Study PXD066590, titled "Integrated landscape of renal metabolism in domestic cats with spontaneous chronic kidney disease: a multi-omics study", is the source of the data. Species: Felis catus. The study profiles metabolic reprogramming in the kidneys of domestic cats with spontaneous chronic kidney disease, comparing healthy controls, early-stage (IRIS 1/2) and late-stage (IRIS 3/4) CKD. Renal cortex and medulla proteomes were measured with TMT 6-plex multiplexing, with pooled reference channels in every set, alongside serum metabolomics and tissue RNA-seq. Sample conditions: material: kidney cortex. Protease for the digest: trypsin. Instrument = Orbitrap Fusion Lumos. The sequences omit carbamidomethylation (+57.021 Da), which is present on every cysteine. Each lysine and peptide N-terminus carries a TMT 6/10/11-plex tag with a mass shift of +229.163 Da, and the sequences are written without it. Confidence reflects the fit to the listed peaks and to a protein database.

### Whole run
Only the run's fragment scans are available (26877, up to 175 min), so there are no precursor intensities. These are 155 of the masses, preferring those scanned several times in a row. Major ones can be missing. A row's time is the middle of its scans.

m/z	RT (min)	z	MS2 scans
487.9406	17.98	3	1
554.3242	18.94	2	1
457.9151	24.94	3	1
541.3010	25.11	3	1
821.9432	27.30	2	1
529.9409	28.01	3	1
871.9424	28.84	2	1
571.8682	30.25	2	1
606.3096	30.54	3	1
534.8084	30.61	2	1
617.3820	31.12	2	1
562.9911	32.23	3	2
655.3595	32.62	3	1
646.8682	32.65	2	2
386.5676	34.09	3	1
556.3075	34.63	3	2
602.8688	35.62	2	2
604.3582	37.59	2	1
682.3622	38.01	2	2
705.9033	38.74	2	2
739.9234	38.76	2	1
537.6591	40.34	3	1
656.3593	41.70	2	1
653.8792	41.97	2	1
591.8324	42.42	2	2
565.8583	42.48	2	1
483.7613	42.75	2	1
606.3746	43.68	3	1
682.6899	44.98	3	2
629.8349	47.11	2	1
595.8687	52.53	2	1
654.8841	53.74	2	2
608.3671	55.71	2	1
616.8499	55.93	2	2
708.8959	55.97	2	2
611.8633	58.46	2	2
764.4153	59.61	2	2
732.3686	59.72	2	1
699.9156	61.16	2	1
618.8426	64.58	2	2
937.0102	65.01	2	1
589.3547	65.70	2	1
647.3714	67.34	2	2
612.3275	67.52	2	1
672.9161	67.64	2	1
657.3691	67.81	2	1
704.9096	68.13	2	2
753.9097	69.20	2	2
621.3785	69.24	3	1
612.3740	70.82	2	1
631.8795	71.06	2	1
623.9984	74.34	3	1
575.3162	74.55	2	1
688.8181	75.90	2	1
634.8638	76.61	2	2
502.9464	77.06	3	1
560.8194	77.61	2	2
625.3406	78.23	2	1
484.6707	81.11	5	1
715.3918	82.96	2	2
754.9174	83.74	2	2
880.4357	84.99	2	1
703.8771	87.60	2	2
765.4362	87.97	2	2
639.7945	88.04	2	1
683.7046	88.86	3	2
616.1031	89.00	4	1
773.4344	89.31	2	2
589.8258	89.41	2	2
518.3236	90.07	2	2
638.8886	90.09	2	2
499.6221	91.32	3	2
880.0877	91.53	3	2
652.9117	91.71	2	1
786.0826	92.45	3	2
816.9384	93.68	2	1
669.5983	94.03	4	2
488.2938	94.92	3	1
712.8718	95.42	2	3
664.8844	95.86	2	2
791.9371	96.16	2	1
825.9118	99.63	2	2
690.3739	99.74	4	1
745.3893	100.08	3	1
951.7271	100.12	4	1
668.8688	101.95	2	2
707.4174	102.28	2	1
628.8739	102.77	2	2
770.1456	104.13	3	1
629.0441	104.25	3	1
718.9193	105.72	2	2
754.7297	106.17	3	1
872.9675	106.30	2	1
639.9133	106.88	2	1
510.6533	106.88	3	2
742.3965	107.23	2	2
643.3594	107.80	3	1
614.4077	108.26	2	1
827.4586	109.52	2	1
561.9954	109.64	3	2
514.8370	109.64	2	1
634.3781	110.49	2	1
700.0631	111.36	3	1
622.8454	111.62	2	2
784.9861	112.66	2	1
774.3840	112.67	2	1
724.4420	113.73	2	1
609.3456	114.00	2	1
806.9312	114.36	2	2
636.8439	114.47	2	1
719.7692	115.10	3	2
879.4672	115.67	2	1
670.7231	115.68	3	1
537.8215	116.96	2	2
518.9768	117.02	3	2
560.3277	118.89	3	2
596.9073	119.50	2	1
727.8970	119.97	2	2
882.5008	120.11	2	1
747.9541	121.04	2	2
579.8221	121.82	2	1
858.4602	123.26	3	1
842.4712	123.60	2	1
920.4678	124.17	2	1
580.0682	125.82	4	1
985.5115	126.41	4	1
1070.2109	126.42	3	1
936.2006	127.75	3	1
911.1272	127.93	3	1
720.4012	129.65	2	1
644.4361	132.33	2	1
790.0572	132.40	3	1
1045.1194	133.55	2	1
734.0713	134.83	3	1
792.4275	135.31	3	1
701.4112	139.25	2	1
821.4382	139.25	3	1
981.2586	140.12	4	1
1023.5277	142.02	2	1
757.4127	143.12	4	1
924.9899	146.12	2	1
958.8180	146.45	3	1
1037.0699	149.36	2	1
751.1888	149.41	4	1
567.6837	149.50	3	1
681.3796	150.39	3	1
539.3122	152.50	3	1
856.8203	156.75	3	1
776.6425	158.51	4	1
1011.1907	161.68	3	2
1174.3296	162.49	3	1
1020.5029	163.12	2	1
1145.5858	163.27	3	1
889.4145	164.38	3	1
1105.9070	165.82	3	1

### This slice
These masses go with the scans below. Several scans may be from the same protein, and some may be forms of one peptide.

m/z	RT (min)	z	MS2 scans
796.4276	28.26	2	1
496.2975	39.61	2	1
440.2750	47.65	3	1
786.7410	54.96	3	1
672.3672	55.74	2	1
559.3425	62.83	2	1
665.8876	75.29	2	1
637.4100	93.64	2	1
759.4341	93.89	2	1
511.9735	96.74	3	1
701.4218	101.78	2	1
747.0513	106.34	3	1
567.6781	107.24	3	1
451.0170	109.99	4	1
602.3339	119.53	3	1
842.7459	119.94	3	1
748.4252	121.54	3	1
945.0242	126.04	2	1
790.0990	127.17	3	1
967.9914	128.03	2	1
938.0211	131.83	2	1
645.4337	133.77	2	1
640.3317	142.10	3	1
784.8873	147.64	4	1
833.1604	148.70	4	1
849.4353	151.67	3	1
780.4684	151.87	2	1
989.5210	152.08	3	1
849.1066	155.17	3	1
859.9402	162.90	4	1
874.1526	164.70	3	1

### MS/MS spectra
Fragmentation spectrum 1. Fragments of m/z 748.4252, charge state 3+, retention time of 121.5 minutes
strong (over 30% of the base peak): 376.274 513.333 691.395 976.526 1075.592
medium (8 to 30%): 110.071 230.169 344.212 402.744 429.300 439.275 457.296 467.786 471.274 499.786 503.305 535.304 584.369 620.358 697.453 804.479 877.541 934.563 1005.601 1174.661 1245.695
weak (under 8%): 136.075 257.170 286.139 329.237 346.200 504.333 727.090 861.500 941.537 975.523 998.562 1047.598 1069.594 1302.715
Candidates, best first: {"NIYAIGDVVAGPM(ox)LAHK": "almost certain"}
From: Dihydrolipoyl dehydrogenase (DLD, A0ABI7X6D9)
Matched peaks: 110.071 (imm. H), 136.075 (imm. Y), 230.169 (intact tag), 257.170 (y2++), 286.139 (internal-IGD), 344.212 (b1), 376.274 (y1), 429.300 (a2), 439.275 (y6-CH4SO++), 457.296 (b2), 467.786 (y7-CH4SO++), 471.274 (y6++), 499.786 (y7++), 503.305 (y8-CH4SO++), 513.333 (y2), 535.304 (y8++), 584.369 (y3), 620.358 (b3), 691.395 (b4), 697.453 (y4), 727.090 (precursor-CH4SO+++), 804.479 (b5), 861.500 (b6), 877.541 (y6-CH4SO), 934.563 (y7-CH4SO), 941.537 (y6), 976.526 (b7), 998.562 (y7), 1005.601 (y8-CH4SO), 1047.598 (a8), 1069.594 (y8), 1075.592 (b8), 1174.661 (b9), 1245.695 (b10), 1302.715 (b11)

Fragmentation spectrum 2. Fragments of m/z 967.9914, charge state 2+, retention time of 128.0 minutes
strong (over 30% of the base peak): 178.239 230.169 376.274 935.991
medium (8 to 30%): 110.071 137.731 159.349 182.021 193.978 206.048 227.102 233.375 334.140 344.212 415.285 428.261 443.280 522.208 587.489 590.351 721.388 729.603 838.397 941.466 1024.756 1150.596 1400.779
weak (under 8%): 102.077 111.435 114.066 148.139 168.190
Candidates, best first: {"NVFMGYLNM(ox)EDK": "almost certain"}
From: Long-chain-fatty-acid--CoA ligase ACSBG1 (ACSBG1, A0ABI7Z3X1)
Matched peaks: 230.169 (intact tag), 344.212 (b1), 376.274 (y1), 415.285 (a2), 443.280 (b2), 590.351 (b3), 721.388 (b4), 935.991 (precursor-CH4SO++), 941.466 (b6), 1150.596 (b8-H2O)

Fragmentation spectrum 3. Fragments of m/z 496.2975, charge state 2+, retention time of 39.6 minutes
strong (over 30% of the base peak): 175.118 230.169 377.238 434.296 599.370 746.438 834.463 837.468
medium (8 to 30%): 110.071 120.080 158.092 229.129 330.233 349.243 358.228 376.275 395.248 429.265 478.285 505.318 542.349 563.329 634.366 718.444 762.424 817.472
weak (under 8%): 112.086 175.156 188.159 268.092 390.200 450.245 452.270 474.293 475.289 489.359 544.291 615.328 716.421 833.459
Candidates, best first: {"QALGFAR": "almost certain"}
From: Long-chain-fatty-acid--CoA ligase ACSBG1 (ACSBG1, A0ABI7Z3X1)
Matched peaks: 112.086 (imm. R-NH3), 120.080 (imm. F), 158.092 (y1-NH3), 175.118 (y1), 229.129 (y2-NH3), 230.169 (intact tag), 330.233 (a1), 358.228 (b1), 429.265 (b2), 450.245 (y4), 542.349 (b3), 563.329 (y5), 599.370 (b4), 634.366 (y6), 718.444 (a5), 746.438 (b5), 817.472 (b6)

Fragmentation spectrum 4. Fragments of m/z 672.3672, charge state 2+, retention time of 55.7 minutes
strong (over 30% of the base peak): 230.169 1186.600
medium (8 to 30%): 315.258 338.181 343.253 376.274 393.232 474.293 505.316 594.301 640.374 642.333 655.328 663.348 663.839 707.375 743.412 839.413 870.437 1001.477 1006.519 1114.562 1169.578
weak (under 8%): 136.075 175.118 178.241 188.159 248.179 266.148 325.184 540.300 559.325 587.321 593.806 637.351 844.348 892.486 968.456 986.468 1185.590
Candidates, best first: {"IMYSDEK": "almost certain"}
From: Alpha-1-acid glycoprotein (ORM1, A0ABI7WZE4)
Matched peaks: 136.075 (imm. Y), 230.169 (intact tag), 315.258 (a1), 343.253 (b1), 376.274 (y1), 474.293 (b2), 505.316 (y2), 637.351 (b3), 707.375 (y4), 839.413 (b5), 870.437 (y5), 968.456 (b6), 1001.477 (y6)

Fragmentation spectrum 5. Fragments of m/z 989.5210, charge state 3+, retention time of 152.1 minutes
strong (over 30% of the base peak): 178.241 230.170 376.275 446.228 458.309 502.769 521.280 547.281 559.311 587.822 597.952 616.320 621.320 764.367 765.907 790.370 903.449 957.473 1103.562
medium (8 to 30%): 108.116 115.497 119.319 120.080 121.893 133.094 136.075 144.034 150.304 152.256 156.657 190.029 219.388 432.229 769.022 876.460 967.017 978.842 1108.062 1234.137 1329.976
Candidates, best first: {"RN(deam)DFQLIGIQDGYLSLLQDSGEVR": "highly likely"}
From: Eukaryotic translation initiation factor 5A (EIF5A, A0ABI7XWN2)
Matched peaks: 120.080 (imm. F), 136.075 (imm. Y), 230.170 (intact tag), 446.228 (b5++), 502.769 (b6++), 547.281 (y5), 559.311 (b7++), 587.822 (b8++), 616.320 (b3), 765.907 (b11++), 790.370 (y7), 903.449 (y8), 1103.562 (y10)

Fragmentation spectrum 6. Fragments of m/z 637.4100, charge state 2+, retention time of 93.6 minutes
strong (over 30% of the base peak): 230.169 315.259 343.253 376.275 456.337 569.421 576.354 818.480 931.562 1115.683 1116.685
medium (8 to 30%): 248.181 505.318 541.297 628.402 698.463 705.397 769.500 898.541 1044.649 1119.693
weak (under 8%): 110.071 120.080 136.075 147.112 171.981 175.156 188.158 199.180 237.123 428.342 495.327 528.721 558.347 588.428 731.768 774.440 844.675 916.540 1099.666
Candidates, best first: {"LLLEAEK": "about even", "IILEAEK": "about even"}
I/L variants: identical fragment masses.
From: Rho-associated protein kinase 2 (ROCK2, A0ABI7XT01)
Matched peaks, taking the likeliest candidate: 230.169 (intact tag), 315.259 (a1), 343.253 (b1), 376.275 (y1), 428.342 (a2), 456.337 (b2), 505.318 (y2), 558.347 (y3-H2O), 569.421 (b3), 576.354 (y3), 628.402 (precursor-H2O++), 698.463 (b4), 705.397 (y4), 769.500 (b5), 818.480 (y5), 898.541 (b6), 931.562 (y6)

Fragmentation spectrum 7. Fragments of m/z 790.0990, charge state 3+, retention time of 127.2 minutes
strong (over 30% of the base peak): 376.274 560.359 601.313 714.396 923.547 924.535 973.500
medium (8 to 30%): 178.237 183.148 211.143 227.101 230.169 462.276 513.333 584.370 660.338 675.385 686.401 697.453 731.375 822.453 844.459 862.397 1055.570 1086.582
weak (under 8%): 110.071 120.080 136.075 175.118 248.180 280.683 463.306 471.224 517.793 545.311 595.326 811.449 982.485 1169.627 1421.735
Candidates, best first: {"SLDDALELTEQPELAHK via the M+1 peak": "almost certain"}
From: Dihydrofolate reductase (DHFR, A0ABI7YZ00)
Matched peaks: 110.071 (imm. H), 230.169 (intact tag), 376.274 (y1), 462.276 (y6++), 513.333 (y2), 517.793 (y7-NH3++), 545.311 (b3), 584.370 (y3), 660.338 (b4), 697.453 (y4), 731.375 (b5), 844.459 (b6), 923.547 (y6), 924.535 (y6 M+1), 973.500 (b7), 1086.582 (b8), 1169.627 (b9-H2O)

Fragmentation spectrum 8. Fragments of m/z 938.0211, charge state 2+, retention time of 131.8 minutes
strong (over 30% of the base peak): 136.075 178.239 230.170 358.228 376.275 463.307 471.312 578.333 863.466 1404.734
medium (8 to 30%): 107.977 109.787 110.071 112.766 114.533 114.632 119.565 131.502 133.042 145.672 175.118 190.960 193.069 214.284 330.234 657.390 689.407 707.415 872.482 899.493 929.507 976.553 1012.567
Candidates, best first: {"QIWQNLGLDDSK": "almost certain"}
From: Alanine--tRNA ligase (AARS1, A0ABI7WAV0)
Matched peaks: 230.170 (intact tag), 330.234 (a1), 358.228 (b1), 376.275 (y1), 463.307 (y2), 471.312 (b2), 578.333 (y3), 657.390 (b3), 863.466 (y6), 899.493 (b5), 929.507 (precursor-NH3++), 976.553 (y7), 1012.567 (b6), 1404.734 (y10)

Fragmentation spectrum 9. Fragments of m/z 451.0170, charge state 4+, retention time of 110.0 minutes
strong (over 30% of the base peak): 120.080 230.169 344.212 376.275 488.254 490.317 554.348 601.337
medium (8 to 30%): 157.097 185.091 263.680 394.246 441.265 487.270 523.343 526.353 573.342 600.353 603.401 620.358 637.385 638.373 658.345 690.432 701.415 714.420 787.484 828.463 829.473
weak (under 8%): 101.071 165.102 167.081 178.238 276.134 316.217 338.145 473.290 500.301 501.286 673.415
Candidates, best first: {"NPLFQPSPSLNK via the M+1 peak": "almost certain"}
From: 3-hydroxyacyl-CoA dehydrogenase (HADH, A0ABI7YC58)
Matched peaks: 101.071 (imm. Q), 120.080 (imm. F), 157.097 (internal-PS-CO), 167.081 (internal-PS-H2O), 185.091 (internal-PS), 230.169 (intact tag), 276.134 (internal-FQ), 316.217 (a1), 344.212 (b1), 376.275 (y1), 394.246 (y5++), 441.265 (b2), 473.290 (y2-NH3), 490.317 (y2), 526.353 (a3), 554.348 (b3), 603.401 (y3), 673.415 (a4), 690.432 (y4), 701.415 (b4), 787.484 (y5), 829.473 (b5)

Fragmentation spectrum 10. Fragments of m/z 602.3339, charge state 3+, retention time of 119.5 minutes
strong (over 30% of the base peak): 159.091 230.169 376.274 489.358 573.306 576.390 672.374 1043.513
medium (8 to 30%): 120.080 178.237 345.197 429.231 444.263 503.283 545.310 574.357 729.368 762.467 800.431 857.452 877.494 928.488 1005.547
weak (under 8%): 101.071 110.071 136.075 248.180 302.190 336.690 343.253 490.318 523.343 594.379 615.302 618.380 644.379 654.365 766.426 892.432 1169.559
Candidates, best first: {"DVEVQGADWSLK": "almost certain"}
From: PDZ domain-containing protein (AHNAK, A0ABI8ARC1)
Matched peaks: 101.071 (imm. Q), 159.091 (imm. W), 230.169 (intact tag), 345.197 (b1), 376.274 (y1), 444.263 (b2), 489.358 (y2), 503.283 (y7++), 545.310 (a3), 573.306 (b3), 576.390 (y3), 644.379 (a4), 654.365 (b4-H2O), 672.374 (b4), 762.467 (y4), 800.431 (b5), 857.452 (b6), 877.494 (y5), 928.488 (b7), 1005.547 (y7), 1043.513 (b8)

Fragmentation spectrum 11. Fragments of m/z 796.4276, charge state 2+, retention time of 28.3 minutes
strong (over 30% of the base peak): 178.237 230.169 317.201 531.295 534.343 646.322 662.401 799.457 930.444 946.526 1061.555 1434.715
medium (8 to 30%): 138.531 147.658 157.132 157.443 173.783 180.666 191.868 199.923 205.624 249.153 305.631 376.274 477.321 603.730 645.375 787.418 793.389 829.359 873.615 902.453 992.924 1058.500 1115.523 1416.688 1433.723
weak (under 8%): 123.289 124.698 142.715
Candidates, best first: {"SVDDFHQGTK": "almost certain"}
From: Dihydropyrimidinase (DPYS, I4DDA6)
Matched peaks: 230.169 (intact tag), 317.201 (b1), 376.274 (y1), 477.321 (y2), 531.295 (b3), 534.343 (y3), 645.375 (y4-NH3), 646.322 (b4), 662.401 (y4), 787.418 (precursor-H2O++), 793.389 (b5), 799.457 (y5), 902.453 (a6), 930.444 (b6), 946.526 (y6), 1058.500 (b7), 1061.555 (y7), 1115.523 (b8)

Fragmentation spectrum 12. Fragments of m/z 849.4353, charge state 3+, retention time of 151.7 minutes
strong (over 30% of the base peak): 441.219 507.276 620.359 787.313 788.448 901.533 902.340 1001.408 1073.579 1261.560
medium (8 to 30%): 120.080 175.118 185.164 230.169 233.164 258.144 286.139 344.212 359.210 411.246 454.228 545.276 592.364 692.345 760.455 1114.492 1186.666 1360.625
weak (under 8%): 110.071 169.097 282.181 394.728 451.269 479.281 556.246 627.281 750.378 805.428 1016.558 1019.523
Candidates, best first: {"NYLPAIN(deam)GIVFLVDCADHER": "about even"}
From: small monomeric GTPase (SAR1B, A0ABI7ZJK9), if the peptide is right
Matched peaks: 110.071 (imm. H), 120.080 (imm. F), 169.097 (internal-PA), 175.118 (y1), 230.169 (intact tag), 282.181 (internal-LPA), 286.139 (internal-IN(deam)G), 344.212 (b1), 441.219 (y3), 454.228 (internal-PAIN(deam)G), 479.281 (a2), 507.276 (b2), 556.246 (y4), 592.364 (a3), 620.359 (b3), 627.281 (y5), 760.455 (a5), 787.313 (y6), 788.448 (b5), 901.533 (b6), 902.340 (y7), 1001.408 (y8), 1016.558 (b7), 1073.579 (b8), 1114.492 (y9), 1186.666 (b9), 1261.560 (y10), 1360.625 (y11)

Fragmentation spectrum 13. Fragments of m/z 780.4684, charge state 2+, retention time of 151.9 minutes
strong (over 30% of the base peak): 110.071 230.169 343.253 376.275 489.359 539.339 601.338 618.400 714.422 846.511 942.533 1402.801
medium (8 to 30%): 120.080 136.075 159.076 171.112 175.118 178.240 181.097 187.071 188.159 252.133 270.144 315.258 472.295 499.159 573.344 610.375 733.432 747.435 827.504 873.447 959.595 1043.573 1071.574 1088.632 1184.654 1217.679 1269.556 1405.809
Candidates, best first: {"IEEIIDELK": "almost certain"}
From: NADH dehydrogenase [ubiquinone] flavoprotein 2, mitochondrial (NDUFV2, A0ABI7WAG3)
Matched peaks: 230.169 (intact tag), 315.258 (a1), 343.253 (b1), 376.275 (y1), 472.295 (b2), 489.359 (y2), 573.344 (a3), 601.338 (b3), 618.400 (y3), 714.422 (b4), 733.432 (y4), 827.504 (b5), 846.511 (y5), 942.533 (b6), 959.595 (y6), 1043.573 (a7), 1071.574 (b7), 1088.632 (y7), 1184.654 (b8), 1217.679 (y8)

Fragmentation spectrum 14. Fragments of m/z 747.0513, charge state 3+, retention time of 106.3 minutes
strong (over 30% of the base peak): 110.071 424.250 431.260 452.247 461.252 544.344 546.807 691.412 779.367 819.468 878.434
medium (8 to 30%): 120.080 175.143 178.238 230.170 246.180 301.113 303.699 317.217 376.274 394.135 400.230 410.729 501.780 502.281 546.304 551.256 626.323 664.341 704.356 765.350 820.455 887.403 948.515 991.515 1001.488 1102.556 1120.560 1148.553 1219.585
Candidates, best first: no confident match

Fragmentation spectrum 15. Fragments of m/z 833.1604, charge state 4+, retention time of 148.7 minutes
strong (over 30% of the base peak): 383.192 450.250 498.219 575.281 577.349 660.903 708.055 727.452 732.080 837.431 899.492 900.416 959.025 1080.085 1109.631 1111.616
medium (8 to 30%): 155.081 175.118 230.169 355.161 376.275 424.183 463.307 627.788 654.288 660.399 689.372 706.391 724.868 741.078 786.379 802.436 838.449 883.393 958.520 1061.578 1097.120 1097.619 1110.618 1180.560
Candidates, best first: {"ACNPNNPQECLLLEPGLDDIMENSK": "highly likely"}
From: Angiotensin-converting enzyme 2 (ACE2, Q56H28)
Matched peaks: 230.169 (intact tag), 355.161 (internal-PQE), 376.275 (y1), 383.192 (internal-PGLD), 463.307 (y2), 498.219 (internal-PGLDD), 575.281 (b3), 577.349 (y3), 706.391 (y4), 786.379 (b5), 837.431 (y5), 883.393 (b6-NH3), 900.416 (b6), 958.520 (y15++), 1180.560 (y8)

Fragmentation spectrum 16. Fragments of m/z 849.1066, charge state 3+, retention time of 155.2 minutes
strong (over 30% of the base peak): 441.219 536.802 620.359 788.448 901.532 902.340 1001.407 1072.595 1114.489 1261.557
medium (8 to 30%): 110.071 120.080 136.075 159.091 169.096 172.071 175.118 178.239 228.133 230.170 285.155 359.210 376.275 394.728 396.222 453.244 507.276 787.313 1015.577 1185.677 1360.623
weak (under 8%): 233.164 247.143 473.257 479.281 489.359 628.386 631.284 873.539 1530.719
Candidates, best first: {"NYLPAINGIVFLVDCADHER": "almost certain"}
From: small monomeric GTPase (SAR1B, A0ABI7ZJK9)
Matched peaks: 110.071 (imm. H), 120.080 (imm. F), 136.075 (imm. Y), 169.096 (internal-PA), 172.071 (internal-NG), 175.118 (y1), 228.133 (internal-IN), 230.170 (intact tag), 247.143 (internal-VF), 285.155 (internal-ING), 396.222 (internal-PAIN), 441.219 (y3), 453.244 (internal-PAING), 479.281 (a2), 507.276 (b2), 620.359 (b3), 631.284 (y10++), 787.313 (y6), 788.448 (b5), 873.539 (a6), 901.532 (b6), 902.340 (y7), 1001.407 (y8), 1015.577 (b7), 1072.595 (b8), 1114.489 (y9), 1185.677 (b9), 1261.557 (y10), 1360.623 (y11), 1530.719 (y13)

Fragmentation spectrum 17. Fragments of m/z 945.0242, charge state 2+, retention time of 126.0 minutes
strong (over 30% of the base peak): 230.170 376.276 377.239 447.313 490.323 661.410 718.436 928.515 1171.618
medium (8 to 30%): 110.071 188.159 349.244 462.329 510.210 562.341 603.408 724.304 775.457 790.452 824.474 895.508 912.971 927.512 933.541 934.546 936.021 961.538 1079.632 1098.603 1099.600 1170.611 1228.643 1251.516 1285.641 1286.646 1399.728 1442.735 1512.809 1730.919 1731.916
Candidates, best first: {"FIIDGWHEVDAK via the M+1 peak": "almost certain"}
From: 3-hydroxyacyl-CoA dehydrogenase (HADH, A0ABI7YC58)
Matched peaks: 110.071 (imm. H), 230.170 (intact tag), 349.244 (a1), 376.276 (y1), 377.239 (b1), 447.313 (y2), 462.329 (a2), 490.323 (b2), 510.210 (internal-GWHE), 562.341 (y3), 603.408 (b3), 661.410 (y4), 718.436 (b4), 775.457 (b5), 790.452 (y5), 927.512 (y6), 928.515 (y6 M+1), 933.541 (a6), 934.546 (a6 M+1), 961.538 (b6), 1098.603 (b7), 1099.600 (b7 M+1), 1170.611 (y8), 1171.618 (y8 M+1), 1285.641 (y9), 1286.646 (y9 M+1)

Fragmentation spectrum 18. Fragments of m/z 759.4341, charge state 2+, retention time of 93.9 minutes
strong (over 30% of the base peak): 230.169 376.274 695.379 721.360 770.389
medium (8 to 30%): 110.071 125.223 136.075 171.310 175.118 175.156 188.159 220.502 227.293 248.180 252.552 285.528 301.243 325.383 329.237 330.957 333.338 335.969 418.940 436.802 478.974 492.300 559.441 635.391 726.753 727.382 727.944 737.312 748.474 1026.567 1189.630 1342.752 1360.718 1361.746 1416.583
Candidates, best first: {"VYYDISTAK": "almost certain"}
From: Rho-associated protein kinase 2 (ROCK2, A0ABI7XT01)
Matched peaks: 136.075 (imm. Y), 230.169 (intact tag), 301.243 (a1), 329.237 (b1), 376.274 (y1), 492.300 (b2), 635.391 (y4), 748.474 (y5), 770.389 (b4), 1026.567 (y7), 1189.630 (y8)

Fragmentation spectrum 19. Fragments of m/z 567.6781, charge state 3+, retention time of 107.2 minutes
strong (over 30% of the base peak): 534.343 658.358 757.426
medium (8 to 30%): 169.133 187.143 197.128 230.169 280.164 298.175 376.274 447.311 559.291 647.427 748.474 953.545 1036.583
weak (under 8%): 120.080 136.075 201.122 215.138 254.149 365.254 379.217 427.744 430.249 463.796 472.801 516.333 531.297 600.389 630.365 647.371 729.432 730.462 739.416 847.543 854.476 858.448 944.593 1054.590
Candidates, best first: {"AEEVVPVTISAK": "almost certain"}
From: Acetyl-CoA acetyltransferase, mitochondrial (ACAT1, A0ABI7XE45)
Matched peaks: 169.133 (internal-VP-CO), 187.143 (internal-TI-CO), 197.128 (internal-VP), 201.122 (internal-VT), 215.138 (internal-TI), 230.169 (intact tag), 280.164 (internal-PVT-H2O), 298.175 (internal-PVT), 376.274 (y1), 430.249 (b2), 447.311 (y2), 463.796 (y7-H2O++), 472.801 (y7++), 516.333 (y3-H2O), 531.297 (a3), 534.343 (y3), 559.291 (b3), 630.365 (a4), 647.427 (y4), 658.358 (b4), 729.432 (a5), 730.462 (y5-H2O), 739.416 (b5-H2O), 748.474 (y5), 757.426 (b5), 847.543 (y6), 854.476 (b6), 944.593 (y7), 953.545 (b7), 1036.583 (b8-H2O), 1054.590 (b8)

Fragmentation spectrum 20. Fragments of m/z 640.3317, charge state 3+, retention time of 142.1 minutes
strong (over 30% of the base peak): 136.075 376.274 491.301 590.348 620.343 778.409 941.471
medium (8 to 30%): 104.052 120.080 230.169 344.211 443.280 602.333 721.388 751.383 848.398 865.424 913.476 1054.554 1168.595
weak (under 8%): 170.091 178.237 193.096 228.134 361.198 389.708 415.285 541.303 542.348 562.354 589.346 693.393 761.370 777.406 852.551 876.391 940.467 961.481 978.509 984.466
Compared with scan 2, this peptide measures about 15.99 Da lighter. Recurring here: scan 2's b1, b2, b3, b4, b6 and y1.
Candidates, best first: {"NVFMGYLNMEDK": "almost certain"}
From: Long-chain-fatty-acid--CoA ligase ACSBG1 (ACSBG1, A0ABI7Z3X1)
Matched peaks: 104.052 (imm. M), 120.080 (imm. F), 136.075 (imm. Y), 228.134 (internal-LN), 230.169 (intact tag), 344.211 (b1), 376.274 (y1), 415.285 (a2), 443.280 (b2), 491.301 (y2), 562.354 (a3), 590.348 (b3), 602.333 (y3-H2O), 620.343 (y3), 693.393 (a4), 721.388 (b4), 751.383 (y4), 778.409 (b5), 848.398 (y5-NH3), 865.424 (y5), 913.476 (a6), 941.471 (b6), 961.481 (y6-NH3), 978.509 (y6), 1054.554 (b7), 1168.595 (b8)

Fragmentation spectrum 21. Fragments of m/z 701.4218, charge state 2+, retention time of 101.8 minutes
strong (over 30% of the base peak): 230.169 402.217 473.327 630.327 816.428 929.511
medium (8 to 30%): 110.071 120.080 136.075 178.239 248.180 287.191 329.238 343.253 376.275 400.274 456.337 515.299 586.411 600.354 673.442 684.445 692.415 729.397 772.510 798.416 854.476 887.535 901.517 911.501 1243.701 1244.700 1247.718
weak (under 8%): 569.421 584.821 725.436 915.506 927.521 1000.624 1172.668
Candidates, best first: {"GDIDVSLPK": "almost certain"}
From: PDZ domain-containing protein (AHNAK, A0ABI8ARC1)
Matched peaks: 230.169 (intact tag), 287.191 (b1), 376.275 (y1), 402.217 (b2), 473.327 (y2), 515.299 (b3), 586.411 (y3), 630.327 (b4), 673.442 (y4), 692.415 (precursor-H2O++), 729.397 (b5), 772.510 (y5), 798.416 (b6-H2O), 816.428 (b6), 887.535 (y6), 901.517 (a7), 911.501 (b7-H2O), 929.511 (b7), 1000.624 (y7)

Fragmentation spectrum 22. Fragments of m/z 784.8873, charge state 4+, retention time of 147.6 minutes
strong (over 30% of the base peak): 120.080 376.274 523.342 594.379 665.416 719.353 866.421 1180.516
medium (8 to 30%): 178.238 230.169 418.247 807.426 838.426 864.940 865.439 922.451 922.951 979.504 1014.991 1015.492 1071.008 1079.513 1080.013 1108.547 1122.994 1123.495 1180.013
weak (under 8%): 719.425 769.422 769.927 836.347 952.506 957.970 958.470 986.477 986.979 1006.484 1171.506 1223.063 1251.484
Candidates, best first: {"STWDFIEGGADDSFTRDDNIAAFK": "almost certain"}
From: FMN hydroxy acid dehydrogenase domain-containing protein (HAO2, A0ABI8A0E3)
Matched peaks: 120.080 (imm. F), 230.169 (intact tag), 376.274 (y1), 418.247 (b2), 523.342 (y2), 594.379 (y3), 665.416 (y4), 719.353 (b4), 807.426 (y12++), 838.426 (a5), 864.940 (y13++), 865.439 (y13++ M+1), 866.421 (b5), 922.451 (y14++), 922.951 (y14++ M+1), 957.970 (y15++), 958.470 (y15++ M+1), 979.504 (b6), 986.477 (y16++), 986.979 (y16++ M+1), 1006.484 (y17-NH3++), 1014.991 (y17++), 1015.492 (y17++ M+1), 1071.008 (y18-NH3++), 1079.513 (y18++), 1080.013 (y18++ M+1), 1108.547 (b7), 1122.994 (b18++), 1123.495 (b18++ M+1), 1171.506 (b19-NH3++), 1180.013 (b19++)

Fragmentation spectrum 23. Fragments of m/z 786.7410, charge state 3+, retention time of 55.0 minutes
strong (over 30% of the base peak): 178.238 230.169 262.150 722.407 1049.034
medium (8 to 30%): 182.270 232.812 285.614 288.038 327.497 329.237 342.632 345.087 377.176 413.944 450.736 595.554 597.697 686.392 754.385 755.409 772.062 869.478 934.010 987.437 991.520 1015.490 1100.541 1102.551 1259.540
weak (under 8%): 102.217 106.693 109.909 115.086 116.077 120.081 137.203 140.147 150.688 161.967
Candidates, best first: {"VSATENSLAIRPTPAEDDSR": "highly likely"}
From: LIM zinc-binding domain-containing protein (LIMA1, A0ABI8ABU0)
Matched peaks: 230.169 (intact tag), 262.150 (y2), 329.237 (b1), 377.176 (y3), 686.392 (b11++), 869.478 (b15++), 934.010 (b16++), 987.437 (y9), 991.520 (b17++), 1015.490 (y19++), 1049.034 (b18++)

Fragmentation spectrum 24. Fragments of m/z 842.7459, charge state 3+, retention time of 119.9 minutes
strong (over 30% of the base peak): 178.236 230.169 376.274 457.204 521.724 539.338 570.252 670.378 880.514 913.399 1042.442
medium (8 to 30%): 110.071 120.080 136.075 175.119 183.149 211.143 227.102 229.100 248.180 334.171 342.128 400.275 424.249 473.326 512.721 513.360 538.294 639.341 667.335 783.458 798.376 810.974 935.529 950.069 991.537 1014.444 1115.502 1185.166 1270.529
Candidates, best first: {"GHNEMDEPMFTQPLMYK": "almost certain"}
From: 2-oxoglutarate dehydrogenase complex component E1 (OGDH, A0ABI7XT75)
Matched peaks: 110.071 (imm. H), 120.080 (imm. F), 136.075 (imm. Y), 183.149 (internal-PL-CO), 211.143 (internal-PL), 227.102 (internal-EP), 229.100 (internal-PM), 230.169 (intact tag), 334.171 (b4++), 342.128 (internal-DEP), 376.274 (y1), 424.249 (b2), 457.204 (b6++), 512.721 (b7-H2O++), 521.724 (b7++), 538.294 (b3), 539.338 (y2), 570.252 (b8++), 639.341 (a4), 667.335 (b4), 670.378 (y3), 783.458 (y4), 798.376 (b5), 880.514 (y5), 913.399 (b6), 991.537 (y6-NH3), 1014.444 (a7), 1042.442 (b7), 1270.529 (b9)

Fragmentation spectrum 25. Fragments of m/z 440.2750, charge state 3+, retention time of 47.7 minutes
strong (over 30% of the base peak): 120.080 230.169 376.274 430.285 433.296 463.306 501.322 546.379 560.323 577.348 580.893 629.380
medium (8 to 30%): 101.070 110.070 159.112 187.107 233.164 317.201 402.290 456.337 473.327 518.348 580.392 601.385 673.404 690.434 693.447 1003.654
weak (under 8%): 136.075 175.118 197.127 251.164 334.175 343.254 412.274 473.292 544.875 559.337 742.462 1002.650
Candidates, best first: {"SIAQLNSK": "almost certain"}
From: Neprilysin (MME, A0ABI7WS94)
Matched peaks: 101.070 (imm. Q), 230.169 (intact tag), 317.201 (b1), 376.274 (y1), 402.290 (a2), 412.274 (b2-H2O), 430.285 (b2), 463.306 (y2), 473.327 (a3), 501.322 (b3), 559.337 (y3-H2O), 560.323 (y3-NH3), 577.348 (y3), 601.385 (a4), 629.380 (b4), 673.404 (y4-NH3), 690.434 (y4), 742.462 (b5)

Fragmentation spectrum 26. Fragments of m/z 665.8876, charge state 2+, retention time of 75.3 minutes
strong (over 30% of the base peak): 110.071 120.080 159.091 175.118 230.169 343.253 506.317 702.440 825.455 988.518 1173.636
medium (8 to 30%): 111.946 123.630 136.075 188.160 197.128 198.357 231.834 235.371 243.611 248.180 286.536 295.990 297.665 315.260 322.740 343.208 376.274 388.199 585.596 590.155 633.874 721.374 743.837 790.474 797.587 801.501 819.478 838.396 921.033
Candidates, best first: {"LYPVVPGNSR": "almost certain"}
From: Cytochrome P450 family 27 subfamily B member 1 (CYP27B1, A0ABI7X8S0)
Matched peaks: 136.075 (imm. Y), 175.118 (y1), 230.169 (intact tag), 315.260 (a1), 343.253 (b1), 506.317 (b2), 702.440 (b4), 801.501 (b5), 825.455 (y8), 988.518 (y9)

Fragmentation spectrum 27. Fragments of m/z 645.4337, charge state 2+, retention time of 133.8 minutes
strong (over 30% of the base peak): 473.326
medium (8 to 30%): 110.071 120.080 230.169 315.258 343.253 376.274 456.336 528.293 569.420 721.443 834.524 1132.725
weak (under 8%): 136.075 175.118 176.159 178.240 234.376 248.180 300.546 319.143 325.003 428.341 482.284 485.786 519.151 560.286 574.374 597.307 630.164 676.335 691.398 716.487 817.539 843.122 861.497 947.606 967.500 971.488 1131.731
Candidates, best first: {"LIIFTPK": "almost certain"}
From: 2-oxoglutarate dehydrogenase complex component E1 (OGDH, A0ABI7XT75)
Matched peaks: 120.080 (imm. F), 230.169 (intact tag), 315.258 (a1), 343.253 (b1), 376.274 (y1), 428.341 (a2), 456.336 (b2), 473.326 (y2), 569.420 (b3), 574.374 (y3), 716.487 (b4), 721.443 (y4), 817.539 (b5), 834.524 (y5), 947.606 (y6)

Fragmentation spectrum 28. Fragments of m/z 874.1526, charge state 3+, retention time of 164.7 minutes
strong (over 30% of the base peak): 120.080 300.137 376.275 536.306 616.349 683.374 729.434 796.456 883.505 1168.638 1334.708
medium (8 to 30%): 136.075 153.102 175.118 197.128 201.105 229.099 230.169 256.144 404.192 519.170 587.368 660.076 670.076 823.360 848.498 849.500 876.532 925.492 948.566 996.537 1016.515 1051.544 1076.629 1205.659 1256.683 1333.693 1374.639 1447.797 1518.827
Candidates, best first: {"SLADIPGPSTPVFLAELFCK": "almost certain"}
From: Cytochrome P450 family 27 subfamily B member 1 (CYP27B1, A0ABI7X8S0)
Matched peaks: 120.080 (imm. F), 197.128 (internal-PV), 230.169 (intact tag), 376.275 (y1), 536.306 (y2), 616.349 (b4), 683.374 (y3), 729.434 (b5), 796.456 (y4), 883.505 (b7), 925.492 (y5), 996.537 (y6), 1168.638 (b10), 1256.683 (y8)

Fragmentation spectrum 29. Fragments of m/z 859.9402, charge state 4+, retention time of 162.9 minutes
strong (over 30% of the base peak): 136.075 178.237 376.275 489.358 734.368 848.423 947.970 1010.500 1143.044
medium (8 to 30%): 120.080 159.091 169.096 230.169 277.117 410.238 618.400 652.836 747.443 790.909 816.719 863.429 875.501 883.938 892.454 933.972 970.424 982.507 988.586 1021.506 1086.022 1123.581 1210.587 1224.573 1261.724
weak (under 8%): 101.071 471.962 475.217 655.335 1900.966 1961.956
Candidates, best first: {"DESYRPIVDYIDAQFENYLQEELK via the M+1 peak": "almost certain"}
From: Septin-type G domain-containing protein (SEPTIN8, A0ABI7ZP90)
Matched peaks: 101.071 (imm. Q), 120.080 (imm. F), 136.075 (imm. Y), 230.169 (intact tag), 277.117 (internal-FE), 376.275 (y1), 489.358 (y2), 618.400 (y3), 652.836 (b9++), 734.368 (b10++), 747.443 (y4), 790.909 (b11++), 848.423 (b12++), 875.501 (y5), 883.938 (b13++), 947.970 (b14++), 988.586 (y6), 1021.506 (b15++), 1086.022 (b16++), 1143.044 (b17++), 1224.573 (b18++)

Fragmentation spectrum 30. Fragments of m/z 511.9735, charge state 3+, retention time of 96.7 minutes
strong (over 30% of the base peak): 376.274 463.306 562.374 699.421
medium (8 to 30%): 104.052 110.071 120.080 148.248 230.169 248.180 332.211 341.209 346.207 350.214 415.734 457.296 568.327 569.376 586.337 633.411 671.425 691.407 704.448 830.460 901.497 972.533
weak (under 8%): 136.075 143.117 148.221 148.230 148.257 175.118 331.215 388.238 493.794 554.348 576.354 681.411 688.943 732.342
Candidates, best first: {"TGPTLMAAVSK": "almost certain"}
From: Fatty acid synthase (FASN, A0ABI7YDG3)
Matched peaks: 104.052 (imm. M), 230.169 (intact tag), 331.215 (b1), 376.274 (y1), 388.238 (b2), 457.296 (a3), 463.306 (y2), 562.374 (y3), 568.327 (b4-H2O), 586.337 (b4), 633.411 (y4), 671.425 (a5), 681.411 (b5-H2O), 699.421 (b5), 704.448 (y5), 830.460 (b6), 901.497 (b7), 972.533 (b8)

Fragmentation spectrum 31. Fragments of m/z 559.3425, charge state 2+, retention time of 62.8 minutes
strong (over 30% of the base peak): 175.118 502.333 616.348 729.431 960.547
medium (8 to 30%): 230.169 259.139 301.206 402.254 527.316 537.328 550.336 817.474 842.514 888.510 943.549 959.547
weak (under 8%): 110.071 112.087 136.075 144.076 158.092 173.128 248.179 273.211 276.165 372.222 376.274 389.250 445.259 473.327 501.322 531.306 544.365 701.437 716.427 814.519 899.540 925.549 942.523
Candidates, best first: {"ATVDLITR": "almost certain"}
From: Fatty acid synthase (FASN, A0ABI7YDG3)
Matched peaks: 112.087 (imm. R-NH3), 158.092 (y1-NH3), 175.118 (y1), 230.169 (intact tag), 259.139 (y2-NH3), 273.211 (a1), 276.165 (y2), 301.206 (b1), 372.222 (y3-NH3), 389.250 (y3), 402.254 (b2), 473.327 (a3), 501.322 (b3), 502.333 (y4), 550.336 (precursor-H2O++), 616.348 (b4), 701.437 (a5), 716.427 (y6), 729.431 (b5), 814.519 (a6), 817.474 (y7), 842.514 (b6), 925.549 (b7-H2O)

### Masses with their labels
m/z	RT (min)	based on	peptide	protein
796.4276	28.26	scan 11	SVDDFHQGTK	DPYS
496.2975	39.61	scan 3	QALGFAR	ACSBG1
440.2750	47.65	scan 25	SIAQLNSK	MME
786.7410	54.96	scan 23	VSATENSLAIRPTPAEDDSR	LIMA1
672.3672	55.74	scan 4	IMYSDEK	ORM1
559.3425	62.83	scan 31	ATVDLITR	FASN
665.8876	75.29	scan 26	LYPVVPGNSR	CYP27B1
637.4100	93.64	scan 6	LLLEAEK (I or L uncertain)	ROCK2
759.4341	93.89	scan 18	VYYDISTAK	ROCK2
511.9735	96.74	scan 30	TGPTLMAAVSK	FASN
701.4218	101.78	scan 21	GDIDVSLPK	AHNAK
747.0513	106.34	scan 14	not assigned	-
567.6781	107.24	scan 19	AEEVVPVTISAK	ACAT1
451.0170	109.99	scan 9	NPLFQPSPSLNK via the M+1 peak	HADH
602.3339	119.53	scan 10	DVEVQGADWSLK	AHNAK
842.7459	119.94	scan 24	GHNEMDEPMFTQPLMYK	OGDH
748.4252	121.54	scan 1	NIYAIGDVVAGPM(ox)LAHK	DLD
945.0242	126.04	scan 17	FIIDGWHEVDAK via the M+1 peak	HADH
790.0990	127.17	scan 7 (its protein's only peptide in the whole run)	SLDDALELTEQPELAHK via the M+1 peak	DHFR (rests on one peptide)
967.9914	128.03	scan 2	NVFMGYLNM(ox)EDK	ACSBG1
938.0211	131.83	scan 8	QIWQNLGLDDSK	AARS1
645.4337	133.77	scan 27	LIIFTPK	OGDH
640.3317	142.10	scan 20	NVFMGYLNMEDK	ACSBG1
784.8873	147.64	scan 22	STWDFIEGGADDSFTRDDNIAAFK	HAO2
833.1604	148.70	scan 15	ACNPNNPQECLLLEPGLDDIMENSK	ACE2
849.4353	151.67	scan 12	NYLPAIN(deam)GIVFLVDCADHER (only a guess)	SAR1B, if the peptide is right
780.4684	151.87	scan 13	IEEIIDELK	NDUFV2
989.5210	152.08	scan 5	RN(deam)DFQLIGIQDGYLSLLQDSGEVR	EIF5A
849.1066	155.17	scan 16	NYLPAINGIVFLVDCADHER	SAR1B
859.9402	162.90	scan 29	DESYRPIVDYIDAQFENYLQEELK via the M+1 peak	SEPTIN8
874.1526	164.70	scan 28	SLADIPGPSTPVFLAELFCK	CYP27B1

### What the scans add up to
- Scans 2, 3 and 20: 2 peptides of Long-chain-fatty-acid--CoA ligase ACSBG1 (ACSBG1, A0ABI7Z3X1). These scans cover residues 506-512 and 592-603 of its 792 residues.
- Scans 6 and 18: 2 peptides of Rho-associated protein kinase 2 (ROCK2, A0ABI7XT01). These scans cover residues 753-759 and 1376-1384 of its 1457 residues.
- Scans 9 and 17: 2 peptides of 3-hydroxyacyl-CoA dehydrogenase (HADH, A0ABI7YC58). These scans cover residues 272-295 of its 314 residues.
- Scans 10 and 21: 2 peptides of PDZ domain-containing protein (AHNAK, A0ABI8ARC1). These scans cover residues 1112-1123 and 3546-3554 of its 5751 residues.
- Scans 24 and 27: 2 peptides of 2-oxoglutarate dehydrogenase complex component E1 (OGDH, A0ABI7XT75). These scans cover residues 523-539 and 865-871 of its 1034 residues.
- Scans 26 and 28: 2 peptides of Cytochrome P450 family 27 subfamily B member 1 (CYP27B1, A0ABI7X8S0). These scans cover residues 36-55 and 380-389 of its 508 residues.
- Scans 30 and 31: 2 peptides of Fatty acid synthase (FASN, A0ABI7YDG3). These scans cover residues 2023-2033 and 2556-2563 of its 2668 residues.